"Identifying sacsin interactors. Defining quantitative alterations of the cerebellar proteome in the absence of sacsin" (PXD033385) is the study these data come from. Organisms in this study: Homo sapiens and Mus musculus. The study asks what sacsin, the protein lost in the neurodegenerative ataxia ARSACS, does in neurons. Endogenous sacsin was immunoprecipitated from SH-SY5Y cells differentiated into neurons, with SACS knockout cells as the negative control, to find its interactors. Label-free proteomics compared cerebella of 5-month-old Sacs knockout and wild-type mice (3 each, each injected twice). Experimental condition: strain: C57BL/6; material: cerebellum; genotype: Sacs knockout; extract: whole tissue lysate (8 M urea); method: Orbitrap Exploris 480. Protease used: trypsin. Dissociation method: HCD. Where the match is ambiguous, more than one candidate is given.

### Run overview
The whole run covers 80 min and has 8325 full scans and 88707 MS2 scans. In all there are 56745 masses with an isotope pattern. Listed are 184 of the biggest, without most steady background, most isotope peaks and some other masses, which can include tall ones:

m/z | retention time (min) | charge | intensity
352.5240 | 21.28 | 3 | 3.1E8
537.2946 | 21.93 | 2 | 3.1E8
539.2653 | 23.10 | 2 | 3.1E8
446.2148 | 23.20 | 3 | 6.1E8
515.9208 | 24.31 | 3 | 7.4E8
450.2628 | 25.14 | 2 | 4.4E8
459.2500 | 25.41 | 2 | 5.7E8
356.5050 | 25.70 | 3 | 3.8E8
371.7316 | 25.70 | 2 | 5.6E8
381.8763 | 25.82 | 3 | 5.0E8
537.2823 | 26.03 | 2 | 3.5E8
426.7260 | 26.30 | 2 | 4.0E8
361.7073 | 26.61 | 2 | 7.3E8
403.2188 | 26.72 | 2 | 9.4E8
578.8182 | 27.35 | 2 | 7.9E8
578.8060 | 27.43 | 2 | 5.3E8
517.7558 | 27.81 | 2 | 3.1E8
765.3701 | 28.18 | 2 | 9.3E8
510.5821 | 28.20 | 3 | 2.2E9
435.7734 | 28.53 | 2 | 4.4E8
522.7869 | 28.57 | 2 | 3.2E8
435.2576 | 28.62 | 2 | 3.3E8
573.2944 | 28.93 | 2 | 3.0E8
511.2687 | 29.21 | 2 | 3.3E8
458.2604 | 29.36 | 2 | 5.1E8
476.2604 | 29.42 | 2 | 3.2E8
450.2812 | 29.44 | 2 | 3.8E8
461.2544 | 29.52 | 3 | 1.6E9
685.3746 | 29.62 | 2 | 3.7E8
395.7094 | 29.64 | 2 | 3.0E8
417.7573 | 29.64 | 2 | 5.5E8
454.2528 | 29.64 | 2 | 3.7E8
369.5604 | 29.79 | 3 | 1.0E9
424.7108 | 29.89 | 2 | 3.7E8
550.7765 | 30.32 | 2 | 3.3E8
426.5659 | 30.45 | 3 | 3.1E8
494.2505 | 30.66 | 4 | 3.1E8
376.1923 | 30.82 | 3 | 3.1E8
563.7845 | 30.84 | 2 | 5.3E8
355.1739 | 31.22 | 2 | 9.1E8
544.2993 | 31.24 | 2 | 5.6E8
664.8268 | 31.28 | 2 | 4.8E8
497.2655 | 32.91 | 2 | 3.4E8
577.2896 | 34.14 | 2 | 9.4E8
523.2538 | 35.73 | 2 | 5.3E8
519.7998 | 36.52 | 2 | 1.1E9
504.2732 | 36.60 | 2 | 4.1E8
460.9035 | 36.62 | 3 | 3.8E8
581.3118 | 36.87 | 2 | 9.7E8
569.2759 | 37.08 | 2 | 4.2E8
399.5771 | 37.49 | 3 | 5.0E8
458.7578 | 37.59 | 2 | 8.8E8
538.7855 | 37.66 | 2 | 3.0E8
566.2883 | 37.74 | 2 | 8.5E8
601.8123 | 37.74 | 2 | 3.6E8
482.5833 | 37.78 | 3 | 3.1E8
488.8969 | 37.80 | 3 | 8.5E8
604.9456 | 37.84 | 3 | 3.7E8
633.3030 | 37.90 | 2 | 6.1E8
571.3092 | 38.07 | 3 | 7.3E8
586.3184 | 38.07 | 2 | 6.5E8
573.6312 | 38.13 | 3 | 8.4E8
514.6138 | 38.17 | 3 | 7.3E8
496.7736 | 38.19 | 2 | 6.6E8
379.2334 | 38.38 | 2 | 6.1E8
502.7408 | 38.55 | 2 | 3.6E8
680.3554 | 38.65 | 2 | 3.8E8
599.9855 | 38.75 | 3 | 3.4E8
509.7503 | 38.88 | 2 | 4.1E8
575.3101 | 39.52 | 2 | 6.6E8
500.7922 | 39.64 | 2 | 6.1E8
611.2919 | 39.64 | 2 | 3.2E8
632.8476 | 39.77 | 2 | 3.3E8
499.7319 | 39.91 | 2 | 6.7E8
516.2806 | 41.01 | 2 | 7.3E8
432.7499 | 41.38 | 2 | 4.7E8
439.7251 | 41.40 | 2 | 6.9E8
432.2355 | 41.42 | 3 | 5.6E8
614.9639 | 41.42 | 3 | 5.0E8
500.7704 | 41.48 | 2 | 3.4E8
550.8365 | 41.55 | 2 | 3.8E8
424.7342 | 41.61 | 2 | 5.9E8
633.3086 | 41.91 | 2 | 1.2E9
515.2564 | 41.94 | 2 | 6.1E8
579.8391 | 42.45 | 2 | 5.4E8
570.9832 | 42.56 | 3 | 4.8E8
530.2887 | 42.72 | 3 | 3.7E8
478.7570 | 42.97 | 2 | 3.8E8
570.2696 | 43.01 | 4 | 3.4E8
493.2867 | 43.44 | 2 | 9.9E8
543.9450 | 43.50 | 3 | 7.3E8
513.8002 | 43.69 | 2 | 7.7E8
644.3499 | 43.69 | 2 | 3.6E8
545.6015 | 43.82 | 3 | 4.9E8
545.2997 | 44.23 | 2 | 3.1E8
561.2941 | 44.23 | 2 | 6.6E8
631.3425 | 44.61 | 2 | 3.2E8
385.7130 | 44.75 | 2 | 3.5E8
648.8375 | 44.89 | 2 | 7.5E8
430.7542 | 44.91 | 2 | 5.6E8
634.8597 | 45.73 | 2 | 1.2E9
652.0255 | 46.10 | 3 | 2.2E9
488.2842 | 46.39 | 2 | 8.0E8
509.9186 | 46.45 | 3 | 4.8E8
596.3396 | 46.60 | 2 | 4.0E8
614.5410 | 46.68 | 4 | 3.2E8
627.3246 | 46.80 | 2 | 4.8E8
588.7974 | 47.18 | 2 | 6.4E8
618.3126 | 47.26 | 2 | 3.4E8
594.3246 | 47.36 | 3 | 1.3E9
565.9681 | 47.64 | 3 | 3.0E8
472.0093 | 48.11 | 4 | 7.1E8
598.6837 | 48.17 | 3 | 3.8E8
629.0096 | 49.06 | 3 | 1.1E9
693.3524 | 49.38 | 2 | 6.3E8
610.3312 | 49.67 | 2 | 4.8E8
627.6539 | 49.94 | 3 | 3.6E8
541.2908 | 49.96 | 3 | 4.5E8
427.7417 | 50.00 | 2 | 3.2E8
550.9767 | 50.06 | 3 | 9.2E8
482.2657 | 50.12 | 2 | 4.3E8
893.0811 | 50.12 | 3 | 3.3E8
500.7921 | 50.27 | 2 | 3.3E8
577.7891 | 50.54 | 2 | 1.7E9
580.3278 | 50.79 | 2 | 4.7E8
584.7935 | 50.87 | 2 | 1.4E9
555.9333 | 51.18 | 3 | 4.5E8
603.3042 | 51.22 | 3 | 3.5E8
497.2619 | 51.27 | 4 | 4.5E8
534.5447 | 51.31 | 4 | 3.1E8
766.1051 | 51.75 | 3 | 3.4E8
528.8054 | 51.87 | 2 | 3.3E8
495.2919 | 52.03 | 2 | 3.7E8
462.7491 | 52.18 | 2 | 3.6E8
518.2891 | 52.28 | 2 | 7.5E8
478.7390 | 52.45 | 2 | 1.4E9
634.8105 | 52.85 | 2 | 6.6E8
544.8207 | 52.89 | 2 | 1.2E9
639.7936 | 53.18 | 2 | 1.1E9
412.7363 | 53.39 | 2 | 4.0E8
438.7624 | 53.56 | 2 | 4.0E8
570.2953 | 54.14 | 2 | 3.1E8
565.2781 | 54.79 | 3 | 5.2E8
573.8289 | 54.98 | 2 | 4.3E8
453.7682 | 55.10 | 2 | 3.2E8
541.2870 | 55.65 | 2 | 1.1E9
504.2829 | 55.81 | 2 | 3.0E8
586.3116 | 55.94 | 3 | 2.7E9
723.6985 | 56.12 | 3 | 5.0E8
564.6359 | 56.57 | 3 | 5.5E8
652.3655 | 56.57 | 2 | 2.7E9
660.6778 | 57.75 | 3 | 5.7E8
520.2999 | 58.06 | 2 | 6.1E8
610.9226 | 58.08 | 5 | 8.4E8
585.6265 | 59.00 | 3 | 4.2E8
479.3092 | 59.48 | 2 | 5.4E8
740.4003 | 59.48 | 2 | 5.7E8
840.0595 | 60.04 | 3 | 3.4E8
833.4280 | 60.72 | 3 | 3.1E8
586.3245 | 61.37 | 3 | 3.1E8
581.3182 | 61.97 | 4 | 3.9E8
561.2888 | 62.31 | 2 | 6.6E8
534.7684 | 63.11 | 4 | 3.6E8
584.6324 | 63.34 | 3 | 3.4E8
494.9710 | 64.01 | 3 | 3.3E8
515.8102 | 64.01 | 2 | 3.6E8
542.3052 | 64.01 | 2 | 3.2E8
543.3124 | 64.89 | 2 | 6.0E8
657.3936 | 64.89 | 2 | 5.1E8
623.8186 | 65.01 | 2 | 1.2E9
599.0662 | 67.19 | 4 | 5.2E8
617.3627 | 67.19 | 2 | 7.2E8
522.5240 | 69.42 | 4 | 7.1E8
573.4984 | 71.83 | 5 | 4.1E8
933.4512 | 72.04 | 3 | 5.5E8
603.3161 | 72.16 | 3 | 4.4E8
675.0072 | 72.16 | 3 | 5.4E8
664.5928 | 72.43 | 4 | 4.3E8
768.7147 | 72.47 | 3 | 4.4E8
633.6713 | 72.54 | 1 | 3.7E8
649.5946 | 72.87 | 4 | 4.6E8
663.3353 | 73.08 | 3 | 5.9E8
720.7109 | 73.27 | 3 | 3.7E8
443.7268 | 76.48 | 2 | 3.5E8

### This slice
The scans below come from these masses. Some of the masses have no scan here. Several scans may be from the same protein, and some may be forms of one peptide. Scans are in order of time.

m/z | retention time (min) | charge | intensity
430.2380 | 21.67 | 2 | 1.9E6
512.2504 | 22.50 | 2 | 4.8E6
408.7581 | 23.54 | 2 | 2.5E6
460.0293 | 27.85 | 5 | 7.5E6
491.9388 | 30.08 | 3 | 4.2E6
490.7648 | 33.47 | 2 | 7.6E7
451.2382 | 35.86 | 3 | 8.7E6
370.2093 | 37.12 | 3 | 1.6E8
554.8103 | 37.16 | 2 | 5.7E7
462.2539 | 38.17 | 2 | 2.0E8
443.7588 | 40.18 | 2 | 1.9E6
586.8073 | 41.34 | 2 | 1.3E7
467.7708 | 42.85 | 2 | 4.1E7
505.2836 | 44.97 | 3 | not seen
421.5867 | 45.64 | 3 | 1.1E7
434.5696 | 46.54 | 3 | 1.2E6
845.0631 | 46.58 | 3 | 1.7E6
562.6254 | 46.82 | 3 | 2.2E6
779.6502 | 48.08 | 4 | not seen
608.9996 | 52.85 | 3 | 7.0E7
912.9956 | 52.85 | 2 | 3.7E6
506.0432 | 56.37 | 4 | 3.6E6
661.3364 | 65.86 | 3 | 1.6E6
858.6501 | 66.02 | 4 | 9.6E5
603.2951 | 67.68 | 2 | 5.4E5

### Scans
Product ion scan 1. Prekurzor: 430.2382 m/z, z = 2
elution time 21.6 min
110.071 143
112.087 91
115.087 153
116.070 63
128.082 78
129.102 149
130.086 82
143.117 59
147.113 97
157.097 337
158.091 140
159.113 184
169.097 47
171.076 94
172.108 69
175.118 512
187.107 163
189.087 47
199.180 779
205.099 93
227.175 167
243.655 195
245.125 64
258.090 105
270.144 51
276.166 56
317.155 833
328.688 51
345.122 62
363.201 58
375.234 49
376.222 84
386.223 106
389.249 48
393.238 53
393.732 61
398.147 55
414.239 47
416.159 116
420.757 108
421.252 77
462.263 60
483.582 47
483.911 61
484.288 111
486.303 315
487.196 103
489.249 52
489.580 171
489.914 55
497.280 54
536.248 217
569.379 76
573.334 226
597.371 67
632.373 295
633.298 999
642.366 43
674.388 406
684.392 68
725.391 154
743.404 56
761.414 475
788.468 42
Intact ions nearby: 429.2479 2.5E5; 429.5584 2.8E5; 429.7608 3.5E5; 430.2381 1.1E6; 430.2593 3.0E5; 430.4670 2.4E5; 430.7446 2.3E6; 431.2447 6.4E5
Assignments: {"y1": 147.113, "y4": 376.222, "y5": 536.248, "y6": 633.298, "y6++": 317.155, "b2": 227.175, "y1-H2O": 129.102, "y1-NH3": 130.086, "a2": 199.180, "internal PC[Carbamidomethyl]S": 345.122, "internal PC[Carbamidomethyl]SA": 416.159, "internal PC[Carbamidomethyl]SAA": 487.196}
Best candidate: LLPC[Carbamidomethyl]SAAK
How sure: highly likely
From: Kv channel-interacting protein 4 (Kcnip4, Q6PHZ8)
Apparently also in the isolation window: VSTSPLTR (2+), giving y1 175.118, b2 187.107, y2 276.166, y3 389.249, y4 486.303, y5 573.334, y7 761.414

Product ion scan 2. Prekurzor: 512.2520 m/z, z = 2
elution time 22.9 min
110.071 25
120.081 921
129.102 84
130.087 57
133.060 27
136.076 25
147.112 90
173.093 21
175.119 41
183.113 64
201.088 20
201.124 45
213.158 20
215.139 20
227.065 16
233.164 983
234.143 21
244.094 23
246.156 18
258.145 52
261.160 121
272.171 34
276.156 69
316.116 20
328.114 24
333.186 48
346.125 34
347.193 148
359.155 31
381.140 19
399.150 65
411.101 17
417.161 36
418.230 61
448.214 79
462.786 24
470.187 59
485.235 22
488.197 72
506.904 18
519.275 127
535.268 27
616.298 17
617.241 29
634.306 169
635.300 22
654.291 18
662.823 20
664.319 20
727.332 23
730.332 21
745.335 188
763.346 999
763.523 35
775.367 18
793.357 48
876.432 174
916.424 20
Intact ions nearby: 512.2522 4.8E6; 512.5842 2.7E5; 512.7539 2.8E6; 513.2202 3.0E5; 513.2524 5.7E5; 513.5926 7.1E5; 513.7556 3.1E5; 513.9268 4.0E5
Assignments: {"y1": 147.112, "y2": 276.156, "y3": 347.193, "y4": 418.230, "y5": 519.275, "y6": 634.306, "y7": 763.346, "y8": 876.432, "b2": 261.160, "y1-H2O": 129.102, "y1-NH3": 130.087, "y2-H2O": 258.145, "y6-H2O": 616.298, "y7-H2O": 745.335, "b7-H2O": 730.332, "a2": 233.164, "internal TA": 173.093, "internal AE": 201.088, "internal EDT-H2O": 328.114, "internal EDT": 346.125, "internal DTAA": 359.155, "internal EDTA": 417.161, "immonium F": 120.081}
Best candidate: FIEDTAAEK
How sure: almost certain
From: Aminoacylase-1 (Acy1, Q99JW2)

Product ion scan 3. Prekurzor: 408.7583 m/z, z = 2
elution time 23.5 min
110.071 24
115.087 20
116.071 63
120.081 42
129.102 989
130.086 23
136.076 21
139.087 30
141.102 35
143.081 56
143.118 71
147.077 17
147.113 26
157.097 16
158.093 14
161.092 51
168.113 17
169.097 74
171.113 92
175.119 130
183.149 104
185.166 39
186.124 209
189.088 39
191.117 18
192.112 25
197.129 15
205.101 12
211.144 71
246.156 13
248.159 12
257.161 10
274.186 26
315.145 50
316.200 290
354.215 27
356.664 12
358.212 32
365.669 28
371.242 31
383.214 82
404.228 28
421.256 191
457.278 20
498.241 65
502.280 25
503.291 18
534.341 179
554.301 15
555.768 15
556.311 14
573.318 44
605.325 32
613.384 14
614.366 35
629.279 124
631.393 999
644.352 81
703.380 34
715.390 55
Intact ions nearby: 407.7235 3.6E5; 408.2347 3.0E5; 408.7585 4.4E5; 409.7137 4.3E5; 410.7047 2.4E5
Assignments: no ion series assigned
Best candidate: none found
Seems to contain ions of: VAAAMPVR (2+), giving b2 171.113, y1 175.119, y2 274.186, y3 371.242, y4 502.280, y5 573.318, y6 644.352, y7 715.390

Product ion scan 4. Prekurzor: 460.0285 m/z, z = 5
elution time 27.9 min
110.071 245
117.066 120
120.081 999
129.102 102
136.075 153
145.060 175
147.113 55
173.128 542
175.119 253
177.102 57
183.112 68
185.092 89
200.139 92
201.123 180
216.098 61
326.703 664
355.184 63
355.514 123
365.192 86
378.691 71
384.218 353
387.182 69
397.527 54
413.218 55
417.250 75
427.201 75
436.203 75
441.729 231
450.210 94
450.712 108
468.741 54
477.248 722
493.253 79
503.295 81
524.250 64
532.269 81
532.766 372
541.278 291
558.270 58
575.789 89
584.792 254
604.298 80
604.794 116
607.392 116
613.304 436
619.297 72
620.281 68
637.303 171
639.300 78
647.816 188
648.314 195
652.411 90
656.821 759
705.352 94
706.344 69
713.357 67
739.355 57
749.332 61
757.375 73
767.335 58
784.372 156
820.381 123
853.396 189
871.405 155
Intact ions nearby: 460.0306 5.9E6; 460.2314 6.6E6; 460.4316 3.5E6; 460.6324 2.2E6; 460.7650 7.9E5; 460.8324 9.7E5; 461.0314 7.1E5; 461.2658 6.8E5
Assignments: {"y1": 175.119, "y5++": 326.703, "y6++": 384.218, "y7++": 441.729, "y8++": 477.248, "y9++": 541.278, "y10++": 584.792, "y11++": 613.304, "y12++": 656.821, "y13++": 713.357, "b3": 365.192, "b4": 493.253, "b6": 637.303, "b7": 784.372, "b8": 871.405, "b8++": 436.203, "y8-NH3++": 468.741, "y9-H2O++": 532.269, "y9-NH3++": 532.766, "y10-H2O++": 575.789, "y11-H2O++": 604.298, "y11-NH3++": 604.794, "y12-H2O++": 647.816, "y12-NH3++": 648.314, "b6-H2O": 619.297, "b6-NH3": 620.281, "b8-H2O": 853.396, "b8-H2O++": 427.201, "a2": 200.139, "internal SG-CO": 117.066, "internal SG": 145.060, "internal SL-CO": 173.128, "internal SL-H2O": 183.112, "internal SL": 201.123, "internal QS": 216.098, "immonium H": 110.071, "immonium F": 120.081}
Best candidate: NLHQSGFSLSGSQADDHIARR
How sure: almost certain
From: Dihydropyrimidinase-related protein 4 (Dpysl4, O35098)

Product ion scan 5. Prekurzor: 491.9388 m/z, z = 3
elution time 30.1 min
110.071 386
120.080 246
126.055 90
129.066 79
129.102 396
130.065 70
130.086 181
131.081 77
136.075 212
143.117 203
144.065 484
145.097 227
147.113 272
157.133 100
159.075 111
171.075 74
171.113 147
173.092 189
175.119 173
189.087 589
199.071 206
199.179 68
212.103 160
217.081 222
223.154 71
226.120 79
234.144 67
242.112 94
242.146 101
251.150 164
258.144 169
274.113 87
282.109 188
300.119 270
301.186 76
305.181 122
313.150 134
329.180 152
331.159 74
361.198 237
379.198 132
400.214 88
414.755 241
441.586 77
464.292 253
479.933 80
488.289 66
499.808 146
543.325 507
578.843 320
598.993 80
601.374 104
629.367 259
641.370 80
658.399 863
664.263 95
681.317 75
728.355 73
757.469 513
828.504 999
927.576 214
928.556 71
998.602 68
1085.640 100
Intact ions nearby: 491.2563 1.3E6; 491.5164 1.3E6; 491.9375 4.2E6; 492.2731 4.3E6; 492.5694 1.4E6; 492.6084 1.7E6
Assignments: {"y1": 147.113, "y4": 488.289, "y5": 601.374, "y6": 658.399, "y7": 757.469, "y8": 828.504, "y8++": 414.755, "y9": 927.576, "y9++": 464.292, "y10": 998.602, "y10++": 499.808, "y11": 1085.640, "y11++": 543.325, "y12++": 578.843, "y13++": 629.367, "b2": 217.081, "y1-H2O": 129.102, "y1-NH3": 130.086, "y6-NH3": 641.370, "b2-H2O": 199.071, "b3-H2O": 300.119, "a2": 189.087, "internal AS-CO": 131.081, "internal AV-CO": 143.117, "internal TA-CO": 145.097, "internal AS": 159.075, "internal AV": 171.113, "internal TA": 173.092, "internal SAV": 258.144, "internal ASAV": 329.180, "internal TASA": 331.159}
Best candidate: DTTASAVAVGLRQGK
How sure: almost certain
From: Trifunctional enzyme subunit alpha, mitochondrial (Hadha, Q8BMS1)

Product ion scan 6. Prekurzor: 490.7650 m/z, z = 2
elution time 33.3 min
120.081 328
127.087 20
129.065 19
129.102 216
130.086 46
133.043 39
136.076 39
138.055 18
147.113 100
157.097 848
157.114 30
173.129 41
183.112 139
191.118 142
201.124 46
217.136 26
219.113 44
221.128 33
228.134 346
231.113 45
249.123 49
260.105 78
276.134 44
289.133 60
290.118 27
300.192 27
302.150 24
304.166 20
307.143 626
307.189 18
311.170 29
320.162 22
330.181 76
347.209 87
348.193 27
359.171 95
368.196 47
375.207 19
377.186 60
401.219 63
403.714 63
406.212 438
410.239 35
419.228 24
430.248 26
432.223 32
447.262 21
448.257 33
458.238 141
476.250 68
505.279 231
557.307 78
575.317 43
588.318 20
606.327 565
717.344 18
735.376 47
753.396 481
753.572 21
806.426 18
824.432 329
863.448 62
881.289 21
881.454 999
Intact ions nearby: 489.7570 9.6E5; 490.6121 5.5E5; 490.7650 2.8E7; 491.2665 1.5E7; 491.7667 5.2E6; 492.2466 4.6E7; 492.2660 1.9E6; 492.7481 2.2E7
Assignments: {"y1": 147.113, "y2": 307.143, "y3": 406.212, "y4": 505.279, "y5": 606.327, "y6": 753.396, "y7": 824.432, "y8": 881.454, "b2": 157.097, "b3": 228.134, "b4": 375.207, "b5": 476.250, "b6": 575.317, "y1-NH3": 130.086, "y2-H2O": 289.133, "y2-NH3": 290.118, "y5-H2O": 588.318, "y6-H2O++": 368.196, "y7-H2O": 806.426, "y7-H2O++": 403.714, "y8-H2O": 863.448, "y8-H2O++": 432.223, "b5-H2O": 458.238, "b6-H2O": 557.307, "a2": 129.102, "a4": 347.209, "a5": 448.257, "internal GA": 129.065, "internal TV-CO": 173.129, "internal TV-H2O": 183.112, "internal AF-CO": 191.118, "internal TV": 201.124, "internal AF": 219.113, "internal FT-CO": 221.128, "internal FT-H2O": 231.113, "internal FT": 249.123, "internal VC[Carbamidomethyl]": 260.105, "internal GAF": 276.134, "internal TVV": 300.192, "internal AFT-H2O": 302.150, "internal AFT": 320.162, "internal FTV-H2O": 330.181, "internal FTV": 348.193, "internal AFTV": 419.228, "internal FTVV": 447.262, "immonium F": 120.081, "immonium C(cam)": 133.043}
Best candidate: VGAFTVVC[Carbamidomethyl]K
How sure: almost certain
From: Aspartate aminotransferase, mitochondrial (Got2, P05202)

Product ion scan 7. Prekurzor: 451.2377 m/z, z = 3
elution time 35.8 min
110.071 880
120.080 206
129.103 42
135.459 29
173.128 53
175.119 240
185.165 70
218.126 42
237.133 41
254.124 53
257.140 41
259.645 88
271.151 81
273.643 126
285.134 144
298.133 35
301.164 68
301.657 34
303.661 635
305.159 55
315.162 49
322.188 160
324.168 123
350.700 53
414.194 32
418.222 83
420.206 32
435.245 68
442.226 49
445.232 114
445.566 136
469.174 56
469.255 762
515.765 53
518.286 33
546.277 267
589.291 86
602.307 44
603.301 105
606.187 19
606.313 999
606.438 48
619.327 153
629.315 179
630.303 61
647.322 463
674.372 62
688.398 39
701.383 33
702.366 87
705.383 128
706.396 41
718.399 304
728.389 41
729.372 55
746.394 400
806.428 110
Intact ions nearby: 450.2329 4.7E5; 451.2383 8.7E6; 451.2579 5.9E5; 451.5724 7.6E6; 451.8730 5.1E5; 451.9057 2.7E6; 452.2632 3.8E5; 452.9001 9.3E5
Assignments: {"y1": 175.119, "y2": 322.188, "y3": 469.255, "y4": 606.313, "y4++": 303.661, "y5": 705.383, "y6": 806.428, "y9++": 619.327, "b2": 271.151, "b3": 418.222, "b4": 546.277, "b4++": 273.643, "b5": 647.322, "b5++": 324.168, "b6": 746.394, "b7++": 442.226, "b8++": 515.765, "b9++": 589.291, "y2-NH3": 305.159, "b2-NH3": 254.124, "b5-H2O": 629.315, "b5-NH3": 630.303, "b5-H2O++": 315.162, "b6-H2O": 728.389, "b6-NH3": 729.372, "a4": 518.286, "a6": 718.399, "parent-H2O+++": 445.232, "parent-NH3+++": 445.566, "internal VH": 237.133, "internal HF-CO": 257.140, "internal HF": 285.134, "immonium H": 110.071, "immonium F": 120.080}
Best candidate: NRFQTVHFFR
How sure: almost certain
From: Glyoxalase domain-containing protein 4 (Glod4, Q9CPV4)

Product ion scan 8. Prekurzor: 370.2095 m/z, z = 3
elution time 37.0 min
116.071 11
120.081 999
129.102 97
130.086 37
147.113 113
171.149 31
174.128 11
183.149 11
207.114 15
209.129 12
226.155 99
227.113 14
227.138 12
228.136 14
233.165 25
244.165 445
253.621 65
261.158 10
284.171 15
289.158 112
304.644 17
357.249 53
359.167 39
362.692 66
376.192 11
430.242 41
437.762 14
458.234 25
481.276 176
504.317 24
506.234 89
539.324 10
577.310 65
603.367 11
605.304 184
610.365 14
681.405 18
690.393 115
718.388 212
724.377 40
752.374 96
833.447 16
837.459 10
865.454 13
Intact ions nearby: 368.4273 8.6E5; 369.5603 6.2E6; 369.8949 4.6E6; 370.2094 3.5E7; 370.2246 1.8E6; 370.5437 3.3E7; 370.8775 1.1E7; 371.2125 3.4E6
Assignments: {"y1": 147.113, "y2": 244.165, "y3": 357.249, "y4": 504.317, "y7++": 437.762, "y8++": 481.276, "b4": 506.234, "b4++": 253.621, "b5": 605.304, "b6": 752.374, "b7": 865.454, "y1-H2O": 129.102, "y1-NH3": 130.086, "y2-H2O": 226.155, "y2-NH3": 227.138, "a2": 207.114, "a5": 577.310, "a6": 724.377, "a7": 837.459, "internal FL-CO": 233.165, "internal FL": 261.158, "internal SRD": 359.167, "internal SRDV": 458.234, "immonium F": 120.081}
Best candidate: FSRDVFLPK
How sure: almost certain
From: Aspartate aminotransferase, mitochondrial (Got2, P05202)

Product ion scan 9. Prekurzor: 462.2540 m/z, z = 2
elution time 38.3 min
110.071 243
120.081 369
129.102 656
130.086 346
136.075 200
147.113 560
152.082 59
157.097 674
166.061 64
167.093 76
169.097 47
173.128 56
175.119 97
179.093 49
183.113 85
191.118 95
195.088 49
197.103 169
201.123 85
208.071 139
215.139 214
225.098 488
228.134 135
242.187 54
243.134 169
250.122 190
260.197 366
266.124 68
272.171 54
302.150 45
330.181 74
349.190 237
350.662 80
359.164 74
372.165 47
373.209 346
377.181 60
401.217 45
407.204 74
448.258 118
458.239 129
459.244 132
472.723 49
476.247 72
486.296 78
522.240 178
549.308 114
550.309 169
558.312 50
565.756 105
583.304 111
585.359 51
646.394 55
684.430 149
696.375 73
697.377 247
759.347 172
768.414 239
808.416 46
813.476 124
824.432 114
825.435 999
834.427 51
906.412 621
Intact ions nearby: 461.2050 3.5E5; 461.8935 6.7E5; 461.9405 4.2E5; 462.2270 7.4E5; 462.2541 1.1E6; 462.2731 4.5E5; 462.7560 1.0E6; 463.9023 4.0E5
Against scan 6, this peptide measures about 57.02 Da lighter. Shared peaks include that scan's b2, b3, b5 and y1. Shifted by that mass: that scan's y2 to 250.122, y3 to 349.190, y4 to 448.258, y5 to 549.308, y6 to 696.375.
Assignments: {"y1": 147.113, "y2": 250.122, "y3": 349.190, "y4": 448.258, "y5": 549.308, "y6": 696.375, "y8": 824.432, "b2": 157.097, "b3": 228.134, "b5": 476.247, "y1-NH3": 130.086, "b5-H2O": 458.239, "a2": 129.102, "internal VVC": 302.150, "internal GAFT": 377.181, "immonium F": 120.081}
Best candidate: VGAFTVVCK
How sure: almost certain
From: Aspartate aminotransferase, mitochondrial (Got2, P05202)

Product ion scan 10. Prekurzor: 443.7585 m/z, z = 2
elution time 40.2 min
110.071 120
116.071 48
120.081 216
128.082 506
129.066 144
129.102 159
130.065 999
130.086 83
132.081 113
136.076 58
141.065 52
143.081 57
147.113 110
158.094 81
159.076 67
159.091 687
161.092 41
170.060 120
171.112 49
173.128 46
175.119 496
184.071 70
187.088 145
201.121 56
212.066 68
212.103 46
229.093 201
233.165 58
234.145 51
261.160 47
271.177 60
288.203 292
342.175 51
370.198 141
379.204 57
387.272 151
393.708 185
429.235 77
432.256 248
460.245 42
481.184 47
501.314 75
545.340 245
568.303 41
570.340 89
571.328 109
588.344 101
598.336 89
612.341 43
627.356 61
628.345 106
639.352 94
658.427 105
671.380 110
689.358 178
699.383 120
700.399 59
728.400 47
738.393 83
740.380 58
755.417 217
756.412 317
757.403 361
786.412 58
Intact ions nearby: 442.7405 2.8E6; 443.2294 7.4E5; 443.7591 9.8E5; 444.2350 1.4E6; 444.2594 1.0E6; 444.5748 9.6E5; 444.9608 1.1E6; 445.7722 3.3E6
Assignments: {"y1": 175.119, "y2": 288.203, "y4": 432.256, "y5": 545.340, "y6": 658.427, "b2": 229.093, "b3": 342.175, "y1-NH3": 158.094, "y2-NH3": 271.177, "b2-NH3": 212.066}
Best candidate: NNLLGSLR
How sure: highly likely
From: Triacylglycerol hydrolase DDHD2 (Ddhd2, Q80Y98)

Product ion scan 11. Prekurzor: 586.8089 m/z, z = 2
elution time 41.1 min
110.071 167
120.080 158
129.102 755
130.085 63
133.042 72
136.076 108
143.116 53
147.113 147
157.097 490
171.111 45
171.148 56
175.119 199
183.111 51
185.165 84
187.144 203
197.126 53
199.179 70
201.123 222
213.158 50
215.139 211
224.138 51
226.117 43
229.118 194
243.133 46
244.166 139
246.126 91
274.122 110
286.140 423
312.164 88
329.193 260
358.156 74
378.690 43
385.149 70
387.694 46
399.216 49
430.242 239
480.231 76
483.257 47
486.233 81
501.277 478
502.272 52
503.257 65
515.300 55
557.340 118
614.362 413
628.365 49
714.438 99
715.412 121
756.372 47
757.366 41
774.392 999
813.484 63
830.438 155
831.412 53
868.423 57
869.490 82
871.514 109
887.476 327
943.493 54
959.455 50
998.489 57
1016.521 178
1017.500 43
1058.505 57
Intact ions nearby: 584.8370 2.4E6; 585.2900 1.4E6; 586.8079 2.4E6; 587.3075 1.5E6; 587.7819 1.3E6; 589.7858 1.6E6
Assignments: {"y1": 175.119, "y3": 329.193, "y4": 430.242, "y5": 501.277, "y6": 614.362, "y7": 774.392, "y8": 887.476, "y9": 1016.521, "b2": 157.097, "b3": 286.140, "b10": 998.489, "y3-NH3": 312.164, "y7-NH3": 757.366, "y7-H2O++": 378.690, "a2": 129.102, "internal VE-CO": 201.123, "internal EI-CO": 215.139, "internal VE": 229.118, "internal EI": 243.133, "internal IC[Carbamidomethyl]-CO": 246.126, "internal IC[Carbamidomethyl]": 274.122, "immonium C(cam)": 133.042}
Best candidate: GVEIC[Carbamidomethyl]IATPGR
How sure: almost certain
From: Probable ATP-dependent RNA helicase DDX5 (Ddx5, Q61656) (or a close relative)

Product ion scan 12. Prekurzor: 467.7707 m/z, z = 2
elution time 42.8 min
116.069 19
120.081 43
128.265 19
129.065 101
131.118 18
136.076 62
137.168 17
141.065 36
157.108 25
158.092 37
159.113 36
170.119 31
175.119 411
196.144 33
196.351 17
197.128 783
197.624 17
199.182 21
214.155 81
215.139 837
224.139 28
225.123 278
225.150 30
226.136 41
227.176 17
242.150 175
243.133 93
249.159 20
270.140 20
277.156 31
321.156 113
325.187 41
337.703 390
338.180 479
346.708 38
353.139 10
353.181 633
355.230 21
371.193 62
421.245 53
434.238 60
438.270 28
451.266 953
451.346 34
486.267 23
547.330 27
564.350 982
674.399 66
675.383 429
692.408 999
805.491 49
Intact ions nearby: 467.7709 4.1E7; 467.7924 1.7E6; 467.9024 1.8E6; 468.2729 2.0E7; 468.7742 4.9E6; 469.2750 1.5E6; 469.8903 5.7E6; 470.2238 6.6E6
Assignments: {"y1": 175.119, "y2": 338.180, "y3": 451.266, "y4": 564.350, "y5": 692.408, "y5++": 346.708, "y6": 805.491, "b2": 243.133, "b3": 371.193, "y1-H2O": 157.108, "y1-NH3": 158.092, "y2-NH3": 321.156, "y3-NH3": 434.238, "y5-NH3": 675.383, "b2-H2O": 225.123, "b3-H2O": 353.181, "a2": 215.139, "internal IL-CO": 199.182, "internal LQ-CO": 214.155, "internal IL": 227.176, "internal LQ": 242.150, "internal LY-CO": 249.159, "internal LY": 277.156, "internal LQI": 355.230, "immonium Y": 136.076}
Best candidate: ELQILYR
How sure: almost certain
From: Kv channel-interacting protein 4 (Kcnip4, Q6PHZ8)

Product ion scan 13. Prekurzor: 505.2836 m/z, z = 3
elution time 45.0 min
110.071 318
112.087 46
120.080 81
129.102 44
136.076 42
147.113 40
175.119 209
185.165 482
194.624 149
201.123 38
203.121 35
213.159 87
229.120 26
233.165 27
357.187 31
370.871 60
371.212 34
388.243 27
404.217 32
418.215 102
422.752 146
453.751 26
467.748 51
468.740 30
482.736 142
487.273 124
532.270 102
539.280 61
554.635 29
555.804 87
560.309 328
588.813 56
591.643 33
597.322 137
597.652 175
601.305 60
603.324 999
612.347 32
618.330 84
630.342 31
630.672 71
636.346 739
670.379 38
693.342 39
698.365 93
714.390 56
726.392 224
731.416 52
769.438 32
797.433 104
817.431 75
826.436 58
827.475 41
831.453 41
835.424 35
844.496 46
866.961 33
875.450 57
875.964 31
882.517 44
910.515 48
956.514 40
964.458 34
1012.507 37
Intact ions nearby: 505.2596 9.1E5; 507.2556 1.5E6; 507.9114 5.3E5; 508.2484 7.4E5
Assignments: {"y1": 175.119, "y6": 731.416, "y7": 844.496, "y7++": 422.752, "y8++": 487.273, "y10++": 612.347, "b10++": 618.330, "y6-NH3": 714.390, "y7-NH3": 827.475, "y8-NH3": 956.514, "immonium H": 110.071, "immonium R-NH3": 112.087}
Best candidate: RMHLELREGLTR as its M+3 isotope
How sure: almost certain
From: Triacylglycerol hydrolase DDHD2 (Ddhd2, Q80Y98)

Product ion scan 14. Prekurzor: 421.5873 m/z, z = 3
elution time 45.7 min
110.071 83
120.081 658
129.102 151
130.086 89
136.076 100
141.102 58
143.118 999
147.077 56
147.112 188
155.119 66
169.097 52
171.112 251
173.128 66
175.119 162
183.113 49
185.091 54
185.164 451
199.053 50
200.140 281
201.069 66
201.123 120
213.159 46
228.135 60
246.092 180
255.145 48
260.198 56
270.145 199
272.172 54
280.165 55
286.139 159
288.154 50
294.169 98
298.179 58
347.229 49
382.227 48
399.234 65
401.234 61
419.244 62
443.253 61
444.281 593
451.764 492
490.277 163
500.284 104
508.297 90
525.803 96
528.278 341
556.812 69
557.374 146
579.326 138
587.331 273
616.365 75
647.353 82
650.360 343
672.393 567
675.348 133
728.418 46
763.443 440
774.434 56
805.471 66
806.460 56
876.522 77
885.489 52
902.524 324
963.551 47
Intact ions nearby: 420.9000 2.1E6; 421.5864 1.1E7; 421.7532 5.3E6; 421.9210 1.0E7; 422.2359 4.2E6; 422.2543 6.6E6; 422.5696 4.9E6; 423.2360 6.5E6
Assignments: {"y1": 147.112, "y4": 579.326, "y5": 650.360, "y6": 763.443, "y6++": 382.227, "y7": 876.522, "y8": 963.551, "y9++": 525.803, "b2": 213.159, "y1-H2O": 129.102, "y1-NH3": 130.086, "a2": 185.164, "internal ISS-H2O": 270.145, "internal ISS": 288.154, "immonium F": 120.081}
Best candidate: VISSILAFREK
How sure: almost certain
From: Aminoacylase-1 (Acy1, Q99JW2)

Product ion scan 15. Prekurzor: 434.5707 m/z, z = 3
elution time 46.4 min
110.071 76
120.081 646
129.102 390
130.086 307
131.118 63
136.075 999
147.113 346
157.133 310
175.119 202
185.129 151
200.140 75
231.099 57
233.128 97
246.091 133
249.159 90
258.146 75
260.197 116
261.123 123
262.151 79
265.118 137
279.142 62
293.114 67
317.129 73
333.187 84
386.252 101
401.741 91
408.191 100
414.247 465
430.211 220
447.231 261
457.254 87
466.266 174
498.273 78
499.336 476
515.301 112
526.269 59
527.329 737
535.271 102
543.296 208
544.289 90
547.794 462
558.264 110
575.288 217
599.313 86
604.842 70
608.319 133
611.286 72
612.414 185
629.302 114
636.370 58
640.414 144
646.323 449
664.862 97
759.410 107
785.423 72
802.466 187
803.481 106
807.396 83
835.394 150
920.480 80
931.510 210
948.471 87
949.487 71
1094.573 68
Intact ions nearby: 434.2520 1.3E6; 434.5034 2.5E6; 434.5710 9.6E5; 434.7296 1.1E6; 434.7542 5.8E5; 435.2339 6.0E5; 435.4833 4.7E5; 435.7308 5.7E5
Assignments: {"y1": 175.119, "y2": 262.151, "y3": 333.187, "y4": 447.231, "y5": 575.288, "y6": 646.323, "y7": 759.410, "b2": 185.129, "b4": 430.211, "b5": 543.296, "y5-NH3": 558.264, "y5-H2O++": 279.142, "y6-NH3": 629.302, "b5-NH3": 526.269, "a2": 157.133, "a5": 515.301, "internal AMN": 317.129}
Best candidate: LAMNILAQNASR
How sure: almost certain
From: 1-phosphatidylinositol 4,5-bisphosphate phosphodiesterase beta-3 (Plcb3, P51432)
Apparently also in the isolation window: RISGLIYEETRGVLK (4+), giving y1 147.113, y2 260.197, b4 414.247, b5 527.329, b6 640.414, b7 803.481

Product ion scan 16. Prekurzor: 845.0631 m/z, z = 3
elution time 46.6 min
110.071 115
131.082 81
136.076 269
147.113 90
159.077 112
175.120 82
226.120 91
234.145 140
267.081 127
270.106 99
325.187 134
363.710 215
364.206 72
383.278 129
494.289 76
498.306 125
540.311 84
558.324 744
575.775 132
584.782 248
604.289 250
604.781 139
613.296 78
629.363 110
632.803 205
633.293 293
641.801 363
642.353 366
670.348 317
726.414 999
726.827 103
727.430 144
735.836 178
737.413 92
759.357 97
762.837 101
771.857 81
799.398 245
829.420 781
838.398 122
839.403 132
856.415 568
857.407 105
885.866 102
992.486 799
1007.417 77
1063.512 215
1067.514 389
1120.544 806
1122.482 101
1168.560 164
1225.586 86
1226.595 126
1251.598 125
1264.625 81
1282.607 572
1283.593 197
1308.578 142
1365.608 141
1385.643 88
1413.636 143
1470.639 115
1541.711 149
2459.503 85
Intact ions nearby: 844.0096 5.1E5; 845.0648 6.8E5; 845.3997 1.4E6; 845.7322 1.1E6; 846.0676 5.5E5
Assignments: {"y1": 147.113, "y2": 234.145, "y5": 558.324, "y6": 629.363, "y7": 726.414, "y7++": 363.710, "y8": 829.420, "y9": 992.486, "y10": 1063.512, "y11": 1120.544, "y12": 1251.598, "y14": 1365.608, "y17++": 839.403, "b3": 383.278, "b4": 498.306, "b6": 670.348, "b7": 799.398, "b8": 856.415, "b10": 1067.514, "b11": 1168.560, "b11++": 584.782, "b12": 1225.586, "b12++": 613.296, "b13": 1282.607, "b13++": 641.801, "b14": 1413.636, "b15": 1470.639, "b15++": 735.836, "b16": 1541.711, "y5-H2O": 540.311, "b8-H2O": 838.398, "b11-H2O++": 575.775, "b12-H2O++": 604.289, "b12-NH3++": 604.781, "b13-H2O++": 632.803, "b13-NH3++": 633.293, "b15-H2O++": 726.827, "b16-NH3++": 762.837, "a6": 642.353, "a14": 1385.643, "internal TG-CO": 131.082, "internal TG": 159.077, "internal PQ": 226.120, "internal YC": 267.081, "internal PQV": 325.187, "immonium Y": 136.076, "b12 iso1": 1226.595}
Best candidate: RLLDGDEGPNTGGMGAYCPAPQVSK
How sure: almost certain
From: Trifunctional purine biosynthetic protein adenosine-3 (Gart, Q64737)

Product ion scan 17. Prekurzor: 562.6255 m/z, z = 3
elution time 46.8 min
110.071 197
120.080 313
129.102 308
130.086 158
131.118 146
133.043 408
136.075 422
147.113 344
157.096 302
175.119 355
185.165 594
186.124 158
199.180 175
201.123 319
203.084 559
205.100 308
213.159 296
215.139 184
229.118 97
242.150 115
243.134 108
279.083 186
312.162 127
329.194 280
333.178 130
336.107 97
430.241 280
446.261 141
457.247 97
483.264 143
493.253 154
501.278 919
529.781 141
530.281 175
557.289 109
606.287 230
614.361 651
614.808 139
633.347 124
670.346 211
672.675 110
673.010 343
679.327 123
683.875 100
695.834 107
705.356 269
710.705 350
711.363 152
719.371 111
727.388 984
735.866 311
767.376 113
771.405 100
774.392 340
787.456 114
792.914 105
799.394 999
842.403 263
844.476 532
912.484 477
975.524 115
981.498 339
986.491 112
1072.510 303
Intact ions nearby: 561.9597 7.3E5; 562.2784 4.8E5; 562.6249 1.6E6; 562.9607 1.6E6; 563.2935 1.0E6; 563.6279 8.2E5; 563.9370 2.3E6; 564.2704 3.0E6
Compared with scan 11, this peptide measures about 513.25 Da heavier. Shared peaks include that scan's y1, y3, y4, y5, y6 and y7. Moved by the same mass: scan 11's b2 to 670.346 (b6 here), b3 to 799.394 (b7 here).
Assignments: {"y1": 175.119, "y3": 329.194, "y4": 430.241, "y5": 501.278, "y6": 614.361, "y7": 774.392, "b2": 229.118, "b6": 670.346, "b7": 799.394, "b8": 912.484, "b9": 1072.510, "y3-NH3": 312.162, "y5-H2O": 483.264, "a2": 201.123, "a7": 771.405, "immonium C(cam)": 133.043}
Best candidate: DLERGVEIC[Carbamidomethyl]IATPGR
How sure: almost certain
From: Probable ATP-dependent RNA helicase DDX5 (Ddx5, Q61656) (or a close relative)

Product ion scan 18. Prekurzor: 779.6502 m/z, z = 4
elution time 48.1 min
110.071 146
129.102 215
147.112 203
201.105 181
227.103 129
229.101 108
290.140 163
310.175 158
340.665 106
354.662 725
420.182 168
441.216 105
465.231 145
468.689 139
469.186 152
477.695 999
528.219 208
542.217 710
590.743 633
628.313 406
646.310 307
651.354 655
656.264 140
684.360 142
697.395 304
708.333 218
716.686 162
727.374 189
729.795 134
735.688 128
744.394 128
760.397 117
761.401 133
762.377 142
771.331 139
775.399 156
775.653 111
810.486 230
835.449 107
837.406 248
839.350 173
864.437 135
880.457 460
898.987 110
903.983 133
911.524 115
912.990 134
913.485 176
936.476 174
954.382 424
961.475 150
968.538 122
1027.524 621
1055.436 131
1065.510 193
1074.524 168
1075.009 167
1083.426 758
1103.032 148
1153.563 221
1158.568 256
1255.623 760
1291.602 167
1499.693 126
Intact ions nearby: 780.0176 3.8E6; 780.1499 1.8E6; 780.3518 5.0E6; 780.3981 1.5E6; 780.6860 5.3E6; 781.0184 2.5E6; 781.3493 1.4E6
Assignments: {"y7": 837.406, "y8": 936.476, "y9": 1065.510, "y11": 1291.602, "y11++": 646.310, "y15++": 864.437, "y17++": 961.475, "y19++": 1074.524, "y19+++": 716.686, "y20++": 1103.032, "y20+++": 735.688, "y21++": 1153.563, "b6": 697.395, "b7": 810.486, "b8": 911.524, "b9": 968.538, "b14++": 744.394, "b17++": 912.990, "b19+++": 684.360, "b20+++": 727.374, "b21+++": 760.397, "b16-H2O++": 835.449, "b17-H2O++": 903.983, "parent-NH3++++": 775.399, "immonium H": 110.071, "parent-NH3++++ iso1": 775.653, "b17++ iso1": 913.485}
Best candidate: RLLEQGITGPEGHVLSHPEEVEAEAVYR
How sure: highly likely
From: Dihydropyrimidinase-related protein 4 (Dpysl4, O35098)

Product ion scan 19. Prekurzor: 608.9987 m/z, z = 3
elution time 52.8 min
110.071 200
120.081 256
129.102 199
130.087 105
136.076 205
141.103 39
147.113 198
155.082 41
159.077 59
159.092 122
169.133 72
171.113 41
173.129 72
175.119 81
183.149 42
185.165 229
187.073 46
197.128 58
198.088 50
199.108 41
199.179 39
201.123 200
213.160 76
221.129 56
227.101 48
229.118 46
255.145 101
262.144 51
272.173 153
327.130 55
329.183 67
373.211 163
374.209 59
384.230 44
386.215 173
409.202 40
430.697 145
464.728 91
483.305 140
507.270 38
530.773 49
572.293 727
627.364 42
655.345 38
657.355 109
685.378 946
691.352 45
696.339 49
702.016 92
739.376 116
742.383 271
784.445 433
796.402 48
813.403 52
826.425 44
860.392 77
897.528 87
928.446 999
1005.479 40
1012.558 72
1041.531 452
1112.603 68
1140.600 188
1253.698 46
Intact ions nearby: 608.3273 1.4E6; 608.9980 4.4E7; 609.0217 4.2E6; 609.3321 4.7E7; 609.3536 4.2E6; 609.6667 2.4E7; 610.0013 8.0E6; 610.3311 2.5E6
Assignments: {"y1": 175.119, "y2": 272.173, "y3": 386.215, "y4": 572.293, "y5": 685.378, "y6": 784.445, "y7": 897.528, "y8": 1012.558, "b4": 384.230, "b5": 483.305, "b7": 627.364, "b8": 742.383, "b10": 928.446, "b10++": 464.728, "b11": 1041.531, "b12": 1140.600, "y2-NH3": 255.145, "b9-NH3": 796.402, "a12": 1112.603, "internal DA-CO": 159.077, "internal VA": 171.113, "internal LV-CO": 185.165, "internal DA": 187.073, "internal DL-CO": 201.123, "internal LV": 213.160, "internal DL": 229.118, "immonium W": 159.092}
Best candidate: GRVAVGSDADLVIWNPR
How sure: highly likely
From: Dihydropyrimidinase-related protein 4 (Dpysl4, O35098)

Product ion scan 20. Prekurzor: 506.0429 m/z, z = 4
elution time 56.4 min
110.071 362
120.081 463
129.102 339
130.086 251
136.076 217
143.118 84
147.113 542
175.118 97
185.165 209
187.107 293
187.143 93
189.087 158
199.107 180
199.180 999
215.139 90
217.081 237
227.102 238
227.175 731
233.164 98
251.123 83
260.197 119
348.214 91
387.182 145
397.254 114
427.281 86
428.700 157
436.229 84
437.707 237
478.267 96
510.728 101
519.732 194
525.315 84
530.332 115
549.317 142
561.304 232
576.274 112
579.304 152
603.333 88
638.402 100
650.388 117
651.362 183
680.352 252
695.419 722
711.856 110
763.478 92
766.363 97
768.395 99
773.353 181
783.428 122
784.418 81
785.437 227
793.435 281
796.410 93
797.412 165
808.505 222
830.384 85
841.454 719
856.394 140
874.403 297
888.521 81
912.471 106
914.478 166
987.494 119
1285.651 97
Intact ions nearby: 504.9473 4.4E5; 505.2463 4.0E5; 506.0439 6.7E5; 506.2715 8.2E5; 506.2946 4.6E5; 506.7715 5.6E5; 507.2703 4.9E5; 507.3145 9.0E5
Assignments: {"y1": 147.113, "y2": 260.197, "y3": 397.254, "y4": 525.315, "y5": 638.402, "y6": 695.419, "y6++": 348.214, "y7": 808.505, "y14++": 841.454, "y14+++": 561.304, "b2": 227.175, "y1-H2O": 129.102, "y1-NH3": 130.086, "y13-NH3++": 784.418, "a2": 199.180, "internal TI-CO": 187.143, "internal PE-CO": 199.107, "internal TI": 215.139, "internal PE": 227.102, "internal GLQH": 436.229, "internal PERFNE": 773.353, "immonium H": 110.071, "immonium F": 120.081}
Best candidate: LLIPERFNETIGLQHIK
How sure: almost certain
From: CDP-diacylglycerol--glycerol-3-phosphate 3-phosphatidyltransferase, mitochondrial (Pgs1, Q8BHF7)

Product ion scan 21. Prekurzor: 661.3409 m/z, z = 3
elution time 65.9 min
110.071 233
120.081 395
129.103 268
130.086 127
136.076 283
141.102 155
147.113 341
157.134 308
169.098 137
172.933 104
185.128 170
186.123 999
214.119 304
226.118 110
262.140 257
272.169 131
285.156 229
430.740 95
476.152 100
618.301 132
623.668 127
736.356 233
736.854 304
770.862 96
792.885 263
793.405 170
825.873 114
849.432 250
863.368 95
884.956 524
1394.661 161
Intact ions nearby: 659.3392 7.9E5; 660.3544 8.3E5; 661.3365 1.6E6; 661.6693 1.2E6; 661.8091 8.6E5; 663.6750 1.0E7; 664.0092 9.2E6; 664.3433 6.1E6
Assignments: {"y1": 147.113, "y2": 262.140, "y11++": 736.356, "y13++": 849.432, "y14++": 884.956, "b2": 214.119, "b3": 285.156, "y1-H2O": 129.103, "y1-NH3": 130.086, "a2": 186.123, "internal AL-CO": 157.134, "internal AL": 185.128, "immonium Y": 136.076, "y11++ iso1": 736.854}
Best candidate: NVALLAYNRWYQDLDK
How sure: highly likely
From: Prenylcysteine oxidase 1-like (Pcyox1l, Q8C7K6)

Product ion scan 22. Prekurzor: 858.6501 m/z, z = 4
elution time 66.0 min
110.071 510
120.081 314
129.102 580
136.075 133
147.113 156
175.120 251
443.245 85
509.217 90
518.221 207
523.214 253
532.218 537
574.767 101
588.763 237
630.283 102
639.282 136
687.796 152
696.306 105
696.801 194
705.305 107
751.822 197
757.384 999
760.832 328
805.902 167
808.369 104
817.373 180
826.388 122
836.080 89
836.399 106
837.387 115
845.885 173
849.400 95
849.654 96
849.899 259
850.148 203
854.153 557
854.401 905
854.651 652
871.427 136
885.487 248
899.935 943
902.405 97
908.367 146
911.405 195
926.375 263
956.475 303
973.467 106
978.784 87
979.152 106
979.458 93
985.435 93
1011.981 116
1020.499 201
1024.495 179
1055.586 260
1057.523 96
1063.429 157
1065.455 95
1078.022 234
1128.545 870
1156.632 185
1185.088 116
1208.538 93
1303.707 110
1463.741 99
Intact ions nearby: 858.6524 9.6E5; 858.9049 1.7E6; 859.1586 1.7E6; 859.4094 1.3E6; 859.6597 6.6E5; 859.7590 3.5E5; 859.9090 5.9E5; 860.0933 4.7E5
Assignments: {"y1": 175.120, "y6": 757.384, "y7": 885.487, "y7++": 443.245, "y9": 1055.586, "y10": 1156.632, "y11": 1303.707, "y12": 1463.741, "y13++": 805.902, "y14++": 871.427, "y15++": 899.935, "y16++": 956.475, "y17++": 1020.499, "y18++": 1078.022, "y19++": 1128.545, "y20++": 1185.088, "y21+++": 836.080, "y25+++": 1024.495, "y28++++": 826.388, "b8": 926.375, "b9": 1063.429, "b9++": 532.218, "b10++": 588.763, "b11++": 639.282, "b12++": 696.801, "b13++": 760.832, "b14++": 817.373, "b15++": 845.885, "b16++": 911.405, "b8-H2O": 908.367, "b9-H2O++": 523.214, "b11-H2O++": 630.283, "b12-H2O++": 687.796, "b13-H2O++": 751.822, "b14-H2O++": 808.369, "b16-H2O++": 902.405, "parent-H2O++++": 854.153, "parent-NH3++++": 854.401, "immonium H": 110.071, "immonium F": 120.081, "parent-NH3++++ iso1": 854.651}
Best candidate: EGSSHNWQHITDQIGMFC[Carbamidomethyl]FTGLKPEQVER
How sure: almost certain
From: Aspartate aminotransferase, mitochondrial (Got2, P05202)

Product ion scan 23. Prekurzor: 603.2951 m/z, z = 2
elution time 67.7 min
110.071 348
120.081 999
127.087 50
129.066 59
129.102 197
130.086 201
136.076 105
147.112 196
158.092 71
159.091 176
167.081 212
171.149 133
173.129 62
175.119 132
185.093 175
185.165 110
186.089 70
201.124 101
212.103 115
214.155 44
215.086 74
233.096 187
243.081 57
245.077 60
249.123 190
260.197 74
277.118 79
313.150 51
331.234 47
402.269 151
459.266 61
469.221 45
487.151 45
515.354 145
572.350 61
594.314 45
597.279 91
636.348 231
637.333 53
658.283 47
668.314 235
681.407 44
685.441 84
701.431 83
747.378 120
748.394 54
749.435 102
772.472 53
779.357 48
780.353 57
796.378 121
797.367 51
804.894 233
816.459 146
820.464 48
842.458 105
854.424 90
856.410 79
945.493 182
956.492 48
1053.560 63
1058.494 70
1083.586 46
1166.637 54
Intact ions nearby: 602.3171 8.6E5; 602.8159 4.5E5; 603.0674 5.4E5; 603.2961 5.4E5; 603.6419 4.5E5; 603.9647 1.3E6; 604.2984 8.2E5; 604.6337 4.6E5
Assignments: {"y1": 147.112, "y2": 260.197, "y3": 331.234, "y4": 402.269, "y5": 515.354, "y6": 701.431, "y7": 816.459, "y8": 945.493, "y1-H2O": 129.102, "y1-NH3": 130.086, "b2-H2O": 243.081, "b4-H2O": 487.151, "a2": 233.096, "immonium W": 159.091}
Best candidate: EMEDWIAALK
How sure: almost certain
From: Diacylglycerol kinase delta (Dgkd, E9PUQ8)
Apparently also in the isolation window: TTQIGC[Carbamidomethyl]LLRLEPNLQAQMYR (4+), giving y1 175.119, y3 469.221, y4 597.279, y5 668.314, y6 796.378

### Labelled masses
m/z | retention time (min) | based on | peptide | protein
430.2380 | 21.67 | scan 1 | LLPC[Carbamidomethyl]SAAK | Kcnip4
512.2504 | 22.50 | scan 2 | FIEDTAAEK | Acy1
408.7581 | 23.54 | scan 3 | not assigned | -
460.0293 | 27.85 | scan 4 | NLHQSGFSLSGSQADDHIARR | Dpysl4
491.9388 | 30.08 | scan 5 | DTTASAVAVGLRQGK | Hadha
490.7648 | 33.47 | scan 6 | VGAFTVVC[Carbamidomethyl]K | Got2
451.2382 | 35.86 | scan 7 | NRFQTVHFFR | Glod4
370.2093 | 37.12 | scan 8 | FSRDVFLPK | Got2
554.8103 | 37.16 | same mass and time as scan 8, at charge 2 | FSRDVFLPK | Got2
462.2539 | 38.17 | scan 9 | VGAFTVVCK | Got2
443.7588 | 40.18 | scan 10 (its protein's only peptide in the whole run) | NNLLGSLR | Ddhd2 (rests on one peptide)
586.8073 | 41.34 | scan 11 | GVEIC[Carbamidomethyl]IATPGR | Ddx5 (or a close relative)
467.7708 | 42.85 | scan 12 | ELQILYR | Kcnip4
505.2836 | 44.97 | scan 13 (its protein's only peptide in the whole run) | RMHLELREGLTR as its M+3 isotope | Ddhd2 (rests on one peptide)
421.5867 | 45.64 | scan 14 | VISSILAFREK | Acy1
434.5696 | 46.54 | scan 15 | LAMNILAQNASR | Plcb3
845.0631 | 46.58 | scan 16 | RLLDGDEGPNTGGMGAYCPAPQVSK | Gart
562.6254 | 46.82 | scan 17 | DLERGVEIC[Carbamidomethyl]IATPGR | Ddx5 (or a close relative)
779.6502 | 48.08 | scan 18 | RLLEQGITGPEGHVLSHPEEVEAEAVYR | Dpysl4
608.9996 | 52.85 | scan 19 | GRVAVGSDADLVIWNPR | Dpysl4
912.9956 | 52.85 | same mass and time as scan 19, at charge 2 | GRVAVGSDADLVIWNPR | Dpysl4
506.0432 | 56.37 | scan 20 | LLIPERFNETIGLQHIK | Pgs1
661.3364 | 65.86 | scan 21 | NVALLAYNRWYQDLDK | Pcyox1l
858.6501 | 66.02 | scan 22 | EGSSHNWQHITDQIGMFC[Carbamidomethyl]FTGLKPEQVER | Got2
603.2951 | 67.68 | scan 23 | EMEDWIAALK | Dgkd

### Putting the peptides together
- Scans 1 and 12: 2 peptides of Kv channel-interacting protein 4 (Kcnip4, Q6PHZ8). These scans cover residues 40-47 and 86-92 of its 250 residues.
- Scans 2 and 14: 2 peptides of Aminoacylase-1 (Acy1, Q99JW2). These scans cover residues 210-218 and 222-232 of its 408 residues.
- Scans 4, 18 and 19: 3 peptides of Dihydropyrimidinase-related protein 4 (Dpysl4, O35098). These scans cover residues 211-238, 399-415 and 533-553 of its 572 residues.
- Scans 6, 8, 9 and 22: 3 peptides of Aspartate aminotransferase, mitochondrial (Got2, P05202). These scans cover residues 151-159, 288-296 and 365-393 of its 430 residues.
- Scans 10 and 13: 2 peptides of Triacylglycerol hydrolase DDHD2 (Ddhd2, Q80Y98). These scans cover residues 559-570 and 577-584 of its 699 residues.
- Scans 11 and 17: 2 peptides of Probable ATP-dependent RNA helicase DDX5 (Ddx5, Q61656). These scans cover residues 213-227 of its 614 residues. Each could also come from a close relative.